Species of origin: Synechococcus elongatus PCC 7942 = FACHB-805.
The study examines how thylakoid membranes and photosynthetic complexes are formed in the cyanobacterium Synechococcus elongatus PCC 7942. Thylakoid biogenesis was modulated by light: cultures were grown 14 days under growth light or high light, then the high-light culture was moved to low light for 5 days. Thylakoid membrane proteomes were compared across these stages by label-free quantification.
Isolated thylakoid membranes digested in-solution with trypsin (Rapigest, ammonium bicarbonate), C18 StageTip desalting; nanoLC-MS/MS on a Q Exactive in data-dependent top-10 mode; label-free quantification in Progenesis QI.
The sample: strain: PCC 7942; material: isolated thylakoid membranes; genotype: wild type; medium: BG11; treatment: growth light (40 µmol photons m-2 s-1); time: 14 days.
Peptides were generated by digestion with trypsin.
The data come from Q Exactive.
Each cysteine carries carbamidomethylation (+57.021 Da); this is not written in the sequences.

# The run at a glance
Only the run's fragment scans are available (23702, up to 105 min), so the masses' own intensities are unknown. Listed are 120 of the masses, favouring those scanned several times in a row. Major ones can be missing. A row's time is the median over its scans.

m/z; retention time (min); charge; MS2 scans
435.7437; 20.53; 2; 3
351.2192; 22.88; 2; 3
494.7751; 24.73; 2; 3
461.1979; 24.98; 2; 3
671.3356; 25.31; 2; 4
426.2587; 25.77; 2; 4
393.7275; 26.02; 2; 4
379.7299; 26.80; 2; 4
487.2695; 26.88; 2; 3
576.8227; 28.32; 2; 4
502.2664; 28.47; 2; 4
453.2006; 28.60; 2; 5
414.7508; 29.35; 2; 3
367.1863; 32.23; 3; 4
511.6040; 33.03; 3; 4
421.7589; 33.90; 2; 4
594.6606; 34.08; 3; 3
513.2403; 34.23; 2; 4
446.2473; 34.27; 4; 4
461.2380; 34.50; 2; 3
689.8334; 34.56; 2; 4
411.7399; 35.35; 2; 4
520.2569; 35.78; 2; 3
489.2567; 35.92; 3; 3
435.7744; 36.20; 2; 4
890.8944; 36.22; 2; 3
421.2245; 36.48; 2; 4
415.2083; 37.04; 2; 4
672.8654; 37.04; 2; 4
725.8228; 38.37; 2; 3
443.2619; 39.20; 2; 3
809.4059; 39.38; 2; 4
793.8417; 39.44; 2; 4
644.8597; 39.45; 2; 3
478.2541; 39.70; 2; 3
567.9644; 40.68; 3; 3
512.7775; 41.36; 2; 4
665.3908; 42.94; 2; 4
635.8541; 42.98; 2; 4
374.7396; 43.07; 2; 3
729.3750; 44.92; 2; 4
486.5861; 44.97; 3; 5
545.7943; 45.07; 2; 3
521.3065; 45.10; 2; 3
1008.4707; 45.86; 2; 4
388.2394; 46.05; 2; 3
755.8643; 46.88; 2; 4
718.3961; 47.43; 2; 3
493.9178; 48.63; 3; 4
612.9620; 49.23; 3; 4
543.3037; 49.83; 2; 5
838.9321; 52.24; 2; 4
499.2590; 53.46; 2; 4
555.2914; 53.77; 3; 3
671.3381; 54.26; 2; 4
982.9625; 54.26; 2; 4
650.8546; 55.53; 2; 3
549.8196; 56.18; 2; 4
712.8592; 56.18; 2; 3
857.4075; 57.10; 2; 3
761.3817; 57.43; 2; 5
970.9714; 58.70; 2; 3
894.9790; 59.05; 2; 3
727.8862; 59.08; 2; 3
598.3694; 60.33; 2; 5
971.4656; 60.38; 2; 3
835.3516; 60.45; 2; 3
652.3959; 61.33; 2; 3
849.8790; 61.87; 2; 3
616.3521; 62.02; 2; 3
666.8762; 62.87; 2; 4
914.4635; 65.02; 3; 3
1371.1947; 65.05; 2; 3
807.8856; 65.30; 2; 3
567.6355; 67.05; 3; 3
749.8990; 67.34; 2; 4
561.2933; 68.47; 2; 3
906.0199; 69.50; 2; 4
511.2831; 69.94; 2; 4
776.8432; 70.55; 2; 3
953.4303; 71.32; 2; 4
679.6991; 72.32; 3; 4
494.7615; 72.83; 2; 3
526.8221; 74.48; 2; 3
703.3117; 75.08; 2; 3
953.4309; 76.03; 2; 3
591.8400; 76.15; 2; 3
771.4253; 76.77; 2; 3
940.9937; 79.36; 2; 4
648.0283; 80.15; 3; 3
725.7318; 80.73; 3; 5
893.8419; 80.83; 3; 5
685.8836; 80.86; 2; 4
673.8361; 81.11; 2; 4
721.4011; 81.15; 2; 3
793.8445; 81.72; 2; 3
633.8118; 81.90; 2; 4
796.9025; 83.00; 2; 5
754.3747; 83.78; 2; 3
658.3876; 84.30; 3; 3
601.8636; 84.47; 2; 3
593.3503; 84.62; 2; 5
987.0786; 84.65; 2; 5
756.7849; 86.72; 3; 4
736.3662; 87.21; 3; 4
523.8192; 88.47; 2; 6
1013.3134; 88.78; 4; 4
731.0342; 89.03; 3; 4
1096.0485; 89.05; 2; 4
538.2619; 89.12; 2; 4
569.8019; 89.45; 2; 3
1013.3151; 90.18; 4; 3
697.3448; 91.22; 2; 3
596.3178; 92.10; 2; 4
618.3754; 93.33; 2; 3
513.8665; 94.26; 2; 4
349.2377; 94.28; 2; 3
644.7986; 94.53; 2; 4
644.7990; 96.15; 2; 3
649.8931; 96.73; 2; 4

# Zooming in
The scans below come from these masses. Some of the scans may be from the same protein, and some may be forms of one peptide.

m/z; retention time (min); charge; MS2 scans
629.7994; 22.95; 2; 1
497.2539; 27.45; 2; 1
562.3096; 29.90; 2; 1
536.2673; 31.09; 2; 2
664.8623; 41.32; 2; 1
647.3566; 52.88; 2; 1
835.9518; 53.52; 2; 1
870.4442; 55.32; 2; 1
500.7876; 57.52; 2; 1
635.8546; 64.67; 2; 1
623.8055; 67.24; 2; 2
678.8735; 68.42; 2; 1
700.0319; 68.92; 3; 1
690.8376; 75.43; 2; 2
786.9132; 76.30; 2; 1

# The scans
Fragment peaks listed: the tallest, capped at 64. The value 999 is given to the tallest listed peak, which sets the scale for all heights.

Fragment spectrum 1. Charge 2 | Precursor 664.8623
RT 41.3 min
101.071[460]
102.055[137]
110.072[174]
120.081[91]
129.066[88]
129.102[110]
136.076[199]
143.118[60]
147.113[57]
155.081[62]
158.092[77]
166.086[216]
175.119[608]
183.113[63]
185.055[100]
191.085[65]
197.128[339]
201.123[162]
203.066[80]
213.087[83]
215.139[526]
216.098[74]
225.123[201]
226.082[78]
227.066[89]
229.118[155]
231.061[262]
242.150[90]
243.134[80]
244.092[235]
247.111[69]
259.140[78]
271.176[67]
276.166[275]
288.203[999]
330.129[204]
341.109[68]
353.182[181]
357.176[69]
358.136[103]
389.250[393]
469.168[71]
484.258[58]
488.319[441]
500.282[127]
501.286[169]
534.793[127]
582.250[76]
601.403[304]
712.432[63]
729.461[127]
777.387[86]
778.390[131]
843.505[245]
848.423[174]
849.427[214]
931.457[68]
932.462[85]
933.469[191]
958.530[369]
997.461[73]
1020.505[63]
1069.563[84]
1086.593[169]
Fragment annotation: 175.119 = y1 | 276.166 = y2 | 389.250 = y3 | 488.319 = y4 | 601.403 = y5 | 729.461 = y6 | 843.505 = y7 | 958.530 = y8 | 1086.593 = y9 | 243.134 = b2 | 158.092 = y1-NH3 | 259.140 = y2-NH3 | 712.432 = y6-NH3 | 1069.563 = y9-NH3 | 534.793 = y9-H2O^2 | 225.123 = b2-H2O | 353.182 = b3-H2O | 582.250 = b5-H2O | 102.055 = a1 | 215.139 = a2 | 216.098 = int(QD-CO) | 242.150 = int(LQ) | 244.092 = int(QD) | 357.176 = int(LQD) | 358.136 = int(QDN) | 101.071 = imm(Q)
Putative peptide: ELQDNQIVLTR (0.99)
From: Uncharacterized protein (Synpcc7942_0759, Q31Q78)

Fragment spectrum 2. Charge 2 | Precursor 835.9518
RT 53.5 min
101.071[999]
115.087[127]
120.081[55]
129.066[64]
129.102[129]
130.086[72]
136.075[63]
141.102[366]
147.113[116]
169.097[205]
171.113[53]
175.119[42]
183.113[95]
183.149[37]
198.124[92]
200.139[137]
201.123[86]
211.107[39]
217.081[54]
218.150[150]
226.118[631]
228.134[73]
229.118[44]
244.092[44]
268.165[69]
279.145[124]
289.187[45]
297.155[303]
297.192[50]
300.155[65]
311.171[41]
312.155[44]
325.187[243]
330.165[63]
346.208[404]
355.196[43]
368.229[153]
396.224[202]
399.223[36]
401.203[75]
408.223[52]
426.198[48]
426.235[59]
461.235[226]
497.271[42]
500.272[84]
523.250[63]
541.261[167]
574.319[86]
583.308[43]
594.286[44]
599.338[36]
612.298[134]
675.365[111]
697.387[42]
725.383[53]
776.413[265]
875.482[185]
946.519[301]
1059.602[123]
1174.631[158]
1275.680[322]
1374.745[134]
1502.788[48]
Fragment annotation: 147.113 = y1 | 218.150 = y2 | 289.187 = y3 | 346.208 = y4 | 461.235 = y5 | 574.319 = y6 | 675.365 = y7 | 776.413 = y8 | 875.482 = y9 | 946.519 = y10 | 1059.602 = y11 | 1174.631 = y12 | 1275.680 = y13 | 1374.745 = y14 | 169.097 = b2 | 297.155 = b3 | 396.224 = b4 | 497.271 = b5 | 612.298 = b6 | 725.383 = b7 | 129.102 = y1-H2O | 130.086 = y1-NH3 | 200.139 = y2-H2O | 201.123 = y2-NH3 | 279.145 = b3-H2O | 594.286 = b6-H2O | 141.102 = a2 | 368.229 = a4 | 697.387 = a7 | 129.066 = int(GA) | 171.113 = int(AV) | 198.124 = int(PQ-CO) | 217.081 = int(TD) | 226.118 = int(PQ) | 228.134 = int(QV) | 229.118 = int(DI) | 244.092 = int(DGA) | 300.155 = int(DIA) | 312.155 = int(TDI-H2O) | 325.187 = int(PQV) | 330.165 = int(TDI) | 399.223 = int(DIAV) | 401.203 = int(TDIA) | 426.235 = int(PQVT) | 541.261 = int(PQVTD) | 101.071 = imm(Q)
Putative peptide: APQVTDIAVTTIDGAAK (0.99)
From: Glutathione peroxidase (SEF0013, Q79PF2)

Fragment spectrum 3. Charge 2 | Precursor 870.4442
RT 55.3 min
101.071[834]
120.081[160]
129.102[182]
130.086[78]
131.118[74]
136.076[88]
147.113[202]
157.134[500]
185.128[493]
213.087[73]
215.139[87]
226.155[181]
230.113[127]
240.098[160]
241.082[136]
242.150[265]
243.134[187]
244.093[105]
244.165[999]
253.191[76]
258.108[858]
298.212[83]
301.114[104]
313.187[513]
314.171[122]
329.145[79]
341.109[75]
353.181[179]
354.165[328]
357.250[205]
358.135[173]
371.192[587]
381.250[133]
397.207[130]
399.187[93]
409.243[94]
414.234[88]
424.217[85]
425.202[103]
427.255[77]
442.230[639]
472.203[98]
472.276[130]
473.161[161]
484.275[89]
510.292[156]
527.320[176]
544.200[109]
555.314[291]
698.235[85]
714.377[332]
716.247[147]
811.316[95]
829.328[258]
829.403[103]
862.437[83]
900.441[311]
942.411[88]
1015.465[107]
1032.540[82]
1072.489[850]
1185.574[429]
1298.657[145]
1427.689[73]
Fragment annotation: 147.113 = y1 | 244.165 = y2 | 357.250 = y3 | 472.276 = y4 | 714.377 = y7 | 829.403 = y8 | 900.441 = y9 | 1015.465 = y10 | 1072.489 = y11 | 1185.574 = y12 | 1298.657 = y13 | 1427.689 = y14 | 185.128 = b2 | 313.187 = b3 | 442.230 = b4 | 555.314 = b5 | 129.102 = y1-H2O | 130.086 = y1-NH3 | 226.155 = y2-H2O | 424.217 = b4-H2O | 425.202 = b4-NH3 | 157.134 = a2 | 414.234 = a4 | 527.320 = a5 | 215.139 = int(EL-CO) | 230.113 = int(QE-CO) | 240.098 = int(QE-H2O) | 242.150 = int(LQ) | 243.134 = int(EL) | 244.093 = int(QD) | 258.108 = int(QE) | 301.114 = int(GQD) | 353.181 = int(LQE-H2O) | 358.135 = int(DGGQ) | 371.192 = int(LQE) | 484.275 = int(LQEL) | 101.071 = imm(Q)
Putative peptide: ALQELLGDADGGQDLPK (0.99)
From: Uncharacterized protein (Synpcc7942_0759, Q31Q78)

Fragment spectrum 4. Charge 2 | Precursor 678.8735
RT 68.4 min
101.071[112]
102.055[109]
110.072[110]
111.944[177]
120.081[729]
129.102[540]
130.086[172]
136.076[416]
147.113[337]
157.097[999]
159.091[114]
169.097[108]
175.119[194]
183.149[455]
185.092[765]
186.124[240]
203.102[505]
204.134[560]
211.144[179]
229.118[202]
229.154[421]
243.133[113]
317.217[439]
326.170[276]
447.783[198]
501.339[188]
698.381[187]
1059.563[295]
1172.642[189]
Fragment annotation: 147.113 = y1 | 204.134 = y2 | 317.217 = y3 | 501.339 = y5 | 1059.563 = y10 | 1172.642 = y11 | 185.092 = b2 | 129.102 = y1-H2O | 130.086 = y1-NH3 | 186.124 = y2-H2O | 157.097 = a2 | 183.149 = int(PL-CO) | 211.144 = int(PL) | 229.118 = int(LD) | 326.170 = int(PLD) | 101.071 = imm(Q)
Putative peptide: SPLDDSLQAILGK (0.99)
From: Helicase HerA central domain-containing protein (Synpcc7942_0981, Q31PK8)

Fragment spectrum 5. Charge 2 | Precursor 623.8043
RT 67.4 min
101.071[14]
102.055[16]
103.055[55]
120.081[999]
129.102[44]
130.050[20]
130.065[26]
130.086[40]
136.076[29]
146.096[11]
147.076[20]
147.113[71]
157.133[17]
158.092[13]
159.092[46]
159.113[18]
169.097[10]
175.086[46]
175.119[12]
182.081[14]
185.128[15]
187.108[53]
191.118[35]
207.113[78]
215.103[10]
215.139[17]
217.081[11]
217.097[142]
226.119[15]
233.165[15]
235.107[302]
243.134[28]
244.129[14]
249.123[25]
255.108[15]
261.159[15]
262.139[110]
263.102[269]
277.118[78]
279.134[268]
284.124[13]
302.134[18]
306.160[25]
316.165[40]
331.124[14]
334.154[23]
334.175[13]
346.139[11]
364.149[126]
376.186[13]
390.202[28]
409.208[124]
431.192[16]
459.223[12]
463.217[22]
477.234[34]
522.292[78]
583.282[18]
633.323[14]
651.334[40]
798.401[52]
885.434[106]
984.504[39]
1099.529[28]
Fragment annotation: 147.113 = y1 | 262.139 = y2 | 409.208 = y3 | 522.292 = y4 | 651.334 = y5 | 798.401 = y6 | 885.434 = y7 | 984.504 = y8 | 1099.529 = y9 | 263.102 = b2 | 129.102 = y1-H2O | 130.086 = y1-NH3 | 244.129 = y2-H2O | 633.323 = y5-H2O | 431.192 = b4-H2O | 235.107 = a2 | 334.175 = a3 | 159.113 = int(VS-CO) | 169.097 = int(VS-H2O) | 187.108 = int(VS) | 215.103 = int(DV) | 215.139 = int(EL-CO) | 233.165 = int(LF-CO) | 243.134 = int(EL) | 249.123 = int(FE-CO) | 261.159 = int(LF) | 277.118 = int(FE) | 284.124 = int(DVS-H2O) | 302.134 = int(DVS) | 346.139 = int(SFE-H2O) | 364.149 = int(SFE) | 376.186 = int(LFD) | 390.202 = int(FEL) | 463.217 = int(VSFE) | 477.234 = int(SFEL) | 102.055 = imm(E) | 120.081 = imm(F)
Putative peptide: FDVSFELFDK (0.99)
From: Glutathione peroxidase (SEF0013, Q79PF2)

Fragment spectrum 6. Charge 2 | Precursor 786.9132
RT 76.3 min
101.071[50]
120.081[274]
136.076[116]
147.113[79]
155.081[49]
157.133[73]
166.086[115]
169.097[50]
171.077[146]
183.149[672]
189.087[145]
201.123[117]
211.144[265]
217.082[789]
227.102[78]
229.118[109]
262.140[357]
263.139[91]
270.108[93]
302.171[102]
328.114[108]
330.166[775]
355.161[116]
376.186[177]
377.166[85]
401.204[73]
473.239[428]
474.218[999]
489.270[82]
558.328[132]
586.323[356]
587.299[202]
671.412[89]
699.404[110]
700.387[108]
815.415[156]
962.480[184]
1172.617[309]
Fragment annotation: 147.113 = y1 | 262.140 = y2 | 377.166 = y3 | 474.218 = y4 | 587.299 = y5 | 700.387 = y6 | 815.415 = y7 | 962.480 = y8 | 1172.617 = y10 | 217.082 = b2 | 330.166 = b3 | 401.204 = b4 | 189.087 = a2 | 302.171 = a3 | 169.097 = int(AP) | 183.149 = int(PI-CO) | 201.123 = int(DL-CO) | 211.144 = int(PI) | 229.118 = int(DL) | 328.114 = int(PDD) | 376.186 = int(IFD) | 473.239 = int(PIFD) | 489.270 = int(IFDL) | 586.323 = int(PIFDL) | 699.404 = int(PIFDLL) | 120.081 = imm(F)
Putative peptide: TDLAPIFDLLPDDK (0.99)
From: Glycosyl transferase family 8 (Synpcc7942_1271, Q31NR8)

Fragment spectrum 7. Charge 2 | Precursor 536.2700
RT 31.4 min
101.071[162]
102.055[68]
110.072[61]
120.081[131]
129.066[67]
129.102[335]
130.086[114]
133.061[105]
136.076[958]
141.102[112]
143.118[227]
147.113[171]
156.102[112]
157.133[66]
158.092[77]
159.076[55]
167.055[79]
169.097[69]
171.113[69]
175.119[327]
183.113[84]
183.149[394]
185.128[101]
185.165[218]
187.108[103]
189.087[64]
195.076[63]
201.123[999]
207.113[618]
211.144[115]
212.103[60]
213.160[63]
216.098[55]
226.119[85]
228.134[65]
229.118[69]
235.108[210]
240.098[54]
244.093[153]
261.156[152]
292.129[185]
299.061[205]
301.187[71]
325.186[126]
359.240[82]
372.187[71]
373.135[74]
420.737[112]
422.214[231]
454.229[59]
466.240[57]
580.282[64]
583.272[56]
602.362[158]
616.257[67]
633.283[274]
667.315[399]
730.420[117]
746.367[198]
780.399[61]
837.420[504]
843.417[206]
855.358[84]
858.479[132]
Fragment annotation: 147.113 = y1 | 261.156 = y2 | 633.283 = y5 | 746.367 = y6 | 843.417 = y7 | 422.214 = y7^2 | 229.118 = b2 | 129.102 = y1-H2O | 130.086 = y1-NH3 | 372.187 = y3-H2O | 616.257 = y5-NH3 | 201.123 = a2 | 325.186 = int(PLN) | 373.135 = int(NEE) | 454.229 = int(PLNE) | 583.272 = int(PLNEE) | 102.055 = imm(E)
Putative peptide: DIPLNEENK (0.90)
From: Uncharacterized protein (Synpcc7942_0759, Q31Q78)

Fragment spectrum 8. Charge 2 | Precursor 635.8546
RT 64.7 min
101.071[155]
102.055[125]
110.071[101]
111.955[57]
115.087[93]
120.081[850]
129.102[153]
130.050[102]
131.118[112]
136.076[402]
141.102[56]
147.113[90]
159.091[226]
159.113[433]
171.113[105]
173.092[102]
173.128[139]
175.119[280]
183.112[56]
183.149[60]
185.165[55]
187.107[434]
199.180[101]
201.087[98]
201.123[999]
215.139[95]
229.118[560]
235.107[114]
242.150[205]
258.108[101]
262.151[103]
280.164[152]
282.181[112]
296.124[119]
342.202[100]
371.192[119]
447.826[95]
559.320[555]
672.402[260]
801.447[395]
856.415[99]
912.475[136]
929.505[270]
Fragment annotation: 175.119 = y1 | 262.151 = y2 | 559.320 = y5 | 280.164 = y5^2 | 672.402 = y6 | 801.447 = y7 | 929.505 = y8 | 229.118 = b2 | 342.202 = b3 | 912.475 = y8-NH3 | 201.123 = a2 | 242.150 = int(LQ) | 258.108 = int(QE) | 371.192 = int(LQE) | 101.071 = imm(Q) | 102.055 = imm(E)
Putative peptide: DLLQELPSLSR (0.99)
From: Helicase HerA central domain-containing protein (Synpcc7942_0981, Q31PK8)

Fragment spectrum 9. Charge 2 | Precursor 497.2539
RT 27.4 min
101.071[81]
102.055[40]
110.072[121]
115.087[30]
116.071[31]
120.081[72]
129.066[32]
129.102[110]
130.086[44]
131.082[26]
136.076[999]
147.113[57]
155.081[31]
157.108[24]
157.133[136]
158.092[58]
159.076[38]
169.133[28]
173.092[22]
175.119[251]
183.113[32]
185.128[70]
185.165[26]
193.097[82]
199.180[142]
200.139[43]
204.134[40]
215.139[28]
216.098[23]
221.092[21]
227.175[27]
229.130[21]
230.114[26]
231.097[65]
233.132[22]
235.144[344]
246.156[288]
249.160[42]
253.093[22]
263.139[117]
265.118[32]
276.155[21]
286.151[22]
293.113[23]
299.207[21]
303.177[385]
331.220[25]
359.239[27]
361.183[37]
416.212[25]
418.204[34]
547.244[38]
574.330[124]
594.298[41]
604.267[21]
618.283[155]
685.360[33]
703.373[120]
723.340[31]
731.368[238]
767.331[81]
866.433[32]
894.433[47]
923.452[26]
Fragment annotation: 175.119 = y1 | 303.177 = y2 | 418.204 = y3 | 547.244 = y4 | 618.283 = y5 | 731.368 = y6 | 894.433 = y7 | 263.139 = b2 | 157.108 = y1-H2O | 158.092 = y1-NH3 | 286.151 = y2-NH3 | 235.144 = a2 | 157.133 = int(LA-CO) | 185.128 = int(LA) | 101.071 = imm(Q) | 102.055 = imm(E) | 136.076 = imm(Y)
Putative peptide: VYLAEDQR (0.99)
From: Helicase HerA central domain-containing protein (Synpcc7942_0981, Q31PK8)

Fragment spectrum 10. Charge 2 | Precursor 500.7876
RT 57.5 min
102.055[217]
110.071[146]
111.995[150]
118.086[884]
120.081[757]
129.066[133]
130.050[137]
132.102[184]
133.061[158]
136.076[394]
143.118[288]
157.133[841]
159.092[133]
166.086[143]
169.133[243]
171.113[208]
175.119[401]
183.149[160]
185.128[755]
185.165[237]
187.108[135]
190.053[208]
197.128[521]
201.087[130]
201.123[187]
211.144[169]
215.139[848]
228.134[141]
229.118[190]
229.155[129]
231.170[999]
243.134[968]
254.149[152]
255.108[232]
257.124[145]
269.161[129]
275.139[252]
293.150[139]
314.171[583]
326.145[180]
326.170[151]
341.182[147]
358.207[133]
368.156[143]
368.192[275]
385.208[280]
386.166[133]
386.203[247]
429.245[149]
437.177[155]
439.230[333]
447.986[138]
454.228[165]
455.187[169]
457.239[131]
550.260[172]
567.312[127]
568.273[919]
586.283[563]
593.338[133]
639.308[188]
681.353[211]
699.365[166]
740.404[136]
Fragment annotation: 118.086 = y1 | 231.170 = y2 | 243.134 = b2 | 314.171 = b3 | 385.208 = b4 | 586.283 = b7 | 699.365 = b8 | 568.273 = b7-H2O | 681.353 = b8-H2O | 215.139 = a2 | 257.124 = int(AAGG) | 102.055 = imm(E)
Putative peptide: IEAAGGSIALV (0.90)
From: Large ribosomal subunit protein uL15 (rplO, P31160)

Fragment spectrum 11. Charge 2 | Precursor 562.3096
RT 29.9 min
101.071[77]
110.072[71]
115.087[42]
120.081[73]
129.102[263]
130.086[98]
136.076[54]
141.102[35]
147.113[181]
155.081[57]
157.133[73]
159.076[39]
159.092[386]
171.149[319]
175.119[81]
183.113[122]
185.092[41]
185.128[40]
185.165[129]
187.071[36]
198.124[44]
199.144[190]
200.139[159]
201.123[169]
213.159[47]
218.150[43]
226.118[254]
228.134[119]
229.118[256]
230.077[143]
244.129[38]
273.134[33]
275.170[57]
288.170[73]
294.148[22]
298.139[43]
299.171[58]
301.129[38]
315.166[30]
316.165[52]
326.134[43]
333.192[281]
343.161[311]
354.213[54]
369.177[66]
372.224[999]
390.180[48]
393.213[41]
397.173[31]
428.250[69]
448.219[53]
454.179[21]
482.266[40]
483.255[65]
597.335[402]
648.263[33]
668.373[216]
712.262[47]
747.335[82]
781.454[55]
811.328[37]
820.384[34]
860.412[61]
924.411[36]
Fragment annotation: 147.113 = y1 | 218.150 = y2 | 275.170 = y3 | 372.224 = y4 | 597.335 = y6 | 299.171 = y6^2 | 668.373 = y7 | 781.454 = y8 | 229.118 = b2 | 343.161 = b3 | 129.102 = y1-H2O | 130.086 = y1-NH3 | 200.139 = y2-H2O | 354.213 = y4-H2O | 483.255 = y5-NH3 | 326.134 = b3-NH3 | 201.123 = a2 | 315.166 = a3 | 155.081 = int(PG) | 157.133 = int(LA-CO) | 185.128 = int(LA) | 198.124 = int(PQ-CO) | 226.118 = int(PQ) | 228.134 = int(NL) | 230.077 = int(DN) | 101.071 = imm(Q)
Putative peptide: LDNLAPQPGAK (0.99)
From: Large ribosomal subunit protein uL15 (rplO, P31160)
Likely co-fragmented peptide: VVIVEECM[+15.9949]K [z=2] - 199.144 = b2 | 294.148 = y2 | 454.179 = y3 | 712.262 = y5 | 811.328 = y6 | 924.411 = y7

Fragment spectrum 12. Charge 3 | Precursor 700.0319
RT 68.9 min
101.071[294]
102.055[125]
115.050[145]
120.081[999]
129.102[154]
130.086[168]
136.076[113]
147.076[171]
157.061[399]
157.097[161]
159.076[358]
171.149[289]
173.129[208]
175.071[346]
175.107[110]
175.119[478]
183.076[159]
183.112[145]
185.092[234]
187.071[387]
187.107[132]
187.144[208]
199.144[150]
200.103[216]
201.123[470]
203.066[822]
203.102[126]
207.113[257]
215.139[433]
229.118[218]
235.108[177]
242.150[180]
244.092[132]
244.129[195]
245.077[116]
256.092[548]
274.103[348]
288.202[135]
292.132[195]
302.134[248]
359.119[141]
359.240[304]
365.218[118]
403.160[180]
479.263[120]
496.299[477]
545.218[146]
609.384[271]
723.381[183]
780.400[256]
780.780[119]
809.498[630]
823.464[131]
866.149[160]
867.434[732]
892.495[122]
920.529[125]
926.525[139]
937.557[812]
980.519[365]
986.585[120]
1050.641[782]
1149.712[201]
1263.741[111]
Fragment annotation: 175.119 = y1 | 288.202 = y2 | 359.240 = y3 | 496.299 = y4 | 609.384 = y5 | 809.498 = y7 | 937.557 = y8 | 1050.641 = y9 | 1149.712 = y10 | 1263.741 = y11 | 203.066 = b2 | 302.134 = b3 | 920.529 = y8-NH3 | 175.071 = a2 | 359.119 = int(DEN) | 101.071 = imm(Q) | 102.055 = imm(E)
Putative peptide: SDVTTSDENVIQSLIHAIR (0.99)
From: Uncharacterized protein (Synpcc7942_0759, Q31Q78)

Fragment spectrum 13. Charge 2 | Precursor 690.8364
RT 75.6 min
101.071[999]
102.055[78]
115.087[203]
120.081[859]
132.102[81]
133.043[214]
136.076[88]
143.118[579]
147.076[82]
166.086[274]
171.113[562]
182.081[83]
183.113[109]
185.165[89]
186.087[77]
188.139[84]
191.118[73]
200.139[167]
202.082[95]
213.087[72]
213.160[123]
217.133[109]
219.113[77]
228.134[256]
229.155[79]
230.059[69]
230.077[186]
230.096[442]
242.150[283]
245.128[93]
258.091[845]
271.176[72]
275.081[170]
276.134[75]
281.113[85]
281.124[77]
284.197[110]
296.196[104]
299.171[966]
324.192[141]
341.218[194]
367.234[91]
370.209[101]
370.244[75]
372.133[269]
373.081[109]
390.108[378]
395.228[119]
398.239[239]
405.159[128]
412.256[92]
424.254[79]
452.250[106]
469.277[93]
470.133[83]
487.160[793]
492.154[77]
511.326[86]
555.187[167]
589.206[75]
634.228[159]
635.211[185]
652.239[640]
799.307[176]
Fragment annotation: 166.086 = y1 | 281.113 = y2 | 555.187 = y4 | 652.239 = y5 | 799.307 = y6 | 171.113 = b2 | 299.171 = b3 | 398.239 = b4 | 511.326 = b5 | 634.228 = y5-H2O | 635.211 = y5-NH3 | 143.118 = a2 | 271.176 = a3 | 370.244 = a4 | 284.197 = int(VLA) | 341.218 = int(LQV) | 372.133 = int(PCN) | 390.108 = int(CND) | 405.159 = int(FPC) | 412.256 = int(QVLA) | 487.160 = int(PCND) | 101.071 = imm(Q) | 120.081 = imm(F) | 133.043 = imm(C(cam))
Putative peptide: GLQVLAFPCNDF (0.99)
From: Glutathione peroxidase (SEF0013, Q79PF2)

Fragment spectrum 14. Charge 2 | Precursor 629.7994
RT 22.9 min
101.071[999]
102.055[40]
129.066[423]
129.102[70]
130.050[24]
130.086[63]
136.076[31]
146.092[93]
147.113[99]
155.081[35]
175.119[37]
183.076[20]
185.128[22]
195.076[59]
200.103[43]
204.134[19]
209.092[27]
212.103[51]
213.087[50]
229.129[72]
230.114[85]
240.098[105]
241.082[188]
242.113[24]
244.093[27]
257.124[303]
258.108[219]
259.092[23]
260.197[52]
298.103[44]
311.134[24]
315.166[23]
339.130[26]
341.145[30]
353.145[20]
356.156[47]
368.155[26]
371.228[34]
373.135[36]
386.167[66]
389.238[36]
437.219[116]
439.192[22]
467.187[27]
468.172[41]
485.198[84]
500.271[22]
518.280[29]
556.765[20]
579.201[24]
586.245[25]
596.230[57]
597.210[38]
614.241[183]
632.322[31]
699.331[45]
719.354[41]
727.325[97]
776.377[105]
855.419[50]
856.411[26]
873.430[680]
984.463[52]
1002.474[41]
Fragment annotation: 147.113 = y1 | 260.197 = y2 | 389.238 = y3 | 518.280 = y4 | 632.322 = y5 | 719.354 = y6 | 776.377 = y7 | 873.430 = y8 | 437.219 = y8^2 | 1002.474 = y9 | 129.066 = b2 | 257.124 = b3 | 386.167 = b4 | 129.102 = y1-H2O | 130.086 = y1-NH3 | 371.228 = y3-H2O | 500.271 = y4-H2O | 855.419 = y8-H2O | 856.411 = y8-NH3 | 984.463 = y9-H2O | 556.765 = y10-H2O^2 | 240.098 = b3-NH3 | 368.155 = b4-H2O | 101.071 = a2 | 229.129 = a3 | 155.081 = int(PG) | 200.103 = int(AQ) | 230.114 = int(QE-CO) | 241.082 = int(EE-H2O) | 242.113 = int(PGS) | 244.093 = int(NE) | 258.108 = int(QE) | 259.092 = int(EE) | 356.156 = int(PGSN) | 373.135 = int(NEE) | 485.198 = int(PGSNE) | 614.241 = int(PGSNEE) | 102.055 = imm(E)
Putative peptide: GAQEPGSNEEIK (0.99)
From: Glutathione peroxidase (SEF0013, Q79PF2)

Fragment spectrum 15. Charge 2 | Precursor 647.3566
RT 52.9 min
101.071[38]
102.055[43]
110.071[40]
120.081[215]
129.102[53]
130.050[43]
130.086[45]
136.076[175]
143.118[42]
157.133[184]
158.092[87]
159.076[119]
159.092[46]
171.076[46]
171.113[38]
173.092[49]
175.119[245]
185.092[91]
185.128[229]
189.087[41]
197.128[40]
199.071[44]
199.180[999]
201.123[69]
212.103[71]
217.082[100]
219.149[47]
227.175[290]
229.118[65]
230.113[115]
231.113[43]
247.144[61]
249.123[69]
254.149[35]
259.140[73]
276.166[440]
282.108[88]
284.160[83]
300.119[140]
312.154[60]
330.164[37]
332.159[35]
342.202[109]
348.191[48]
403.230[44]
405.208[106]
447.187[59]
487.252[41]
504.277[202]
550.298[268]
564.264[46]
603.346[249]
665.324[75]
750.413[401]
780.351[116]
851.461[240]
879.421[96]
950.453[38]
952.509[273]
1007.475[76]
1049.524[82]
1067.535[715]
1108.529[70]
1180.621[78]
Fragment annotation: 175.119 = y1 | 276.166 = y2 | 405.208 = y3 | 504.277 = y4 | 603.346 = y5 | 750.413 = y6 | 851.461 = y7 | 952.509 = y8 | 1067.535 = y9 | 1180.621 = y10 | 227.175 = b2 | 342.202 = b3 | 158.092 = y1-NH3 | 259.140 = y2-NH3 | 487.252 = y4-NH3 | 1049.524 = y9-H2O | 199.180 = a2 | 189.087 = int(DT-CO) | 199.071 = int(DT-H2O) | 201.123 = int(LD-CO) | 217.082 = int(DT) | 219.149 = int(FV-CO) | 229.118 = int(LD) | 231.113 = int(TF-H2O) | 247.144 = int(FV) | 249.123 = int(TF) | 312.154 = int(LDT-H2O) | 330.164 = int(LDT) | 348.191 = int(TFV) | 102.055 = imm(E) | 120.081 = imm(F)
Putative peptide: LLDTTFVVETR (0.99)
From: Uncharacterized protein (Synpcc7942_0759, Q31Q78)

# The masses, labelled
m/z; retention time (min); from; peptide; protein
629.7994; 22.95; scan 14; GAQEPGSNEEIK; Glutathione peroxidase (Q79PF2)
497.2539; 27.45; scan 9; VYLAEDQR; Helicase HerA central domain-containing protein (Q31PK8)
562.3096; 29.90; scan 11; LDNLAPQPGAK; rplO
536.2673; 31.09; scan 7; DIPLNEENK; Uncharacterized protein (Q31Q78)
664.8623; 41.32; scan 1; ELQDNQIVLTR; Uncharacterized protein (Q31Q78)
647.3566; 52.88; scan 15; LLDTTFVVETR; Uncharacterized protein (Q31Q78)
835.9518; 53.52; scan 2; APQVTDIAVTTIDGAAK; Glutathione peroxidase (Q79PF2)
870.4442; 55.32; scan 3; ALQELLGDADGGQDLPK; Uncharacterized protein (Q31Q78)
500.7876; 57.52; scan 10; IEAAGGSIALV; rplO
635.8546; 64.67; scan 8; DLLQELPSLSR; Helicase HerA central domain-containing protein (Q31PK8)
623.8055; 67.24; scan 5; FDVSFELFDK; Glutathione peroxidase (Q79PF2)
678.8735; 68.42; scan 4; SPLDDSLQAILGK; Helicase HerA central domain-containing protein (Q31PK8)
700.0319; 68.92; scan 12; SDVTTSDENVIQSLIHAIR; Uncharacterized protein (Q31Q78)
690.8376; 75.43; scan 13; GLQVLAFPCNDF; Glutathione peroxidase (Q79PF2)
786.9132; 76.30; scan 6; TDLAPIFDLLPDDK; Glycosyl transferase family 8 (Q31NR8)

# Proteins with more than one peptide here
- Scans 1, 3, 7, 12 and 15: 5 peptides of Uncharacterized protein (Synpcc7942_0759, Q31Q78). These scans cover residues 26-42, 170-180, 326-344, 405-413 and 448-458 of its 459 residues.
- Scans 2, 5, 13 and 14: 4 peptides of Glutathione peroxidase (SEF0013, Q79PF2). These scans cover residues 9-25, 64-87 and 94-103 of its 167 residues.
- Scans 4, 8 and 9: 3 peptides of Helicase HerA central domain-containing protein (Synpcc7942_0981, Q31PK8). These scans cover residues 51-63, 131-138 and 484-494 of its 564 residues.
- Scans 10 and 11: 2 peptides of Large ribosomal subunit protein uL15 (rplO, P31160). These scans cover residues 3-13 and 137-147 of its 147 residues.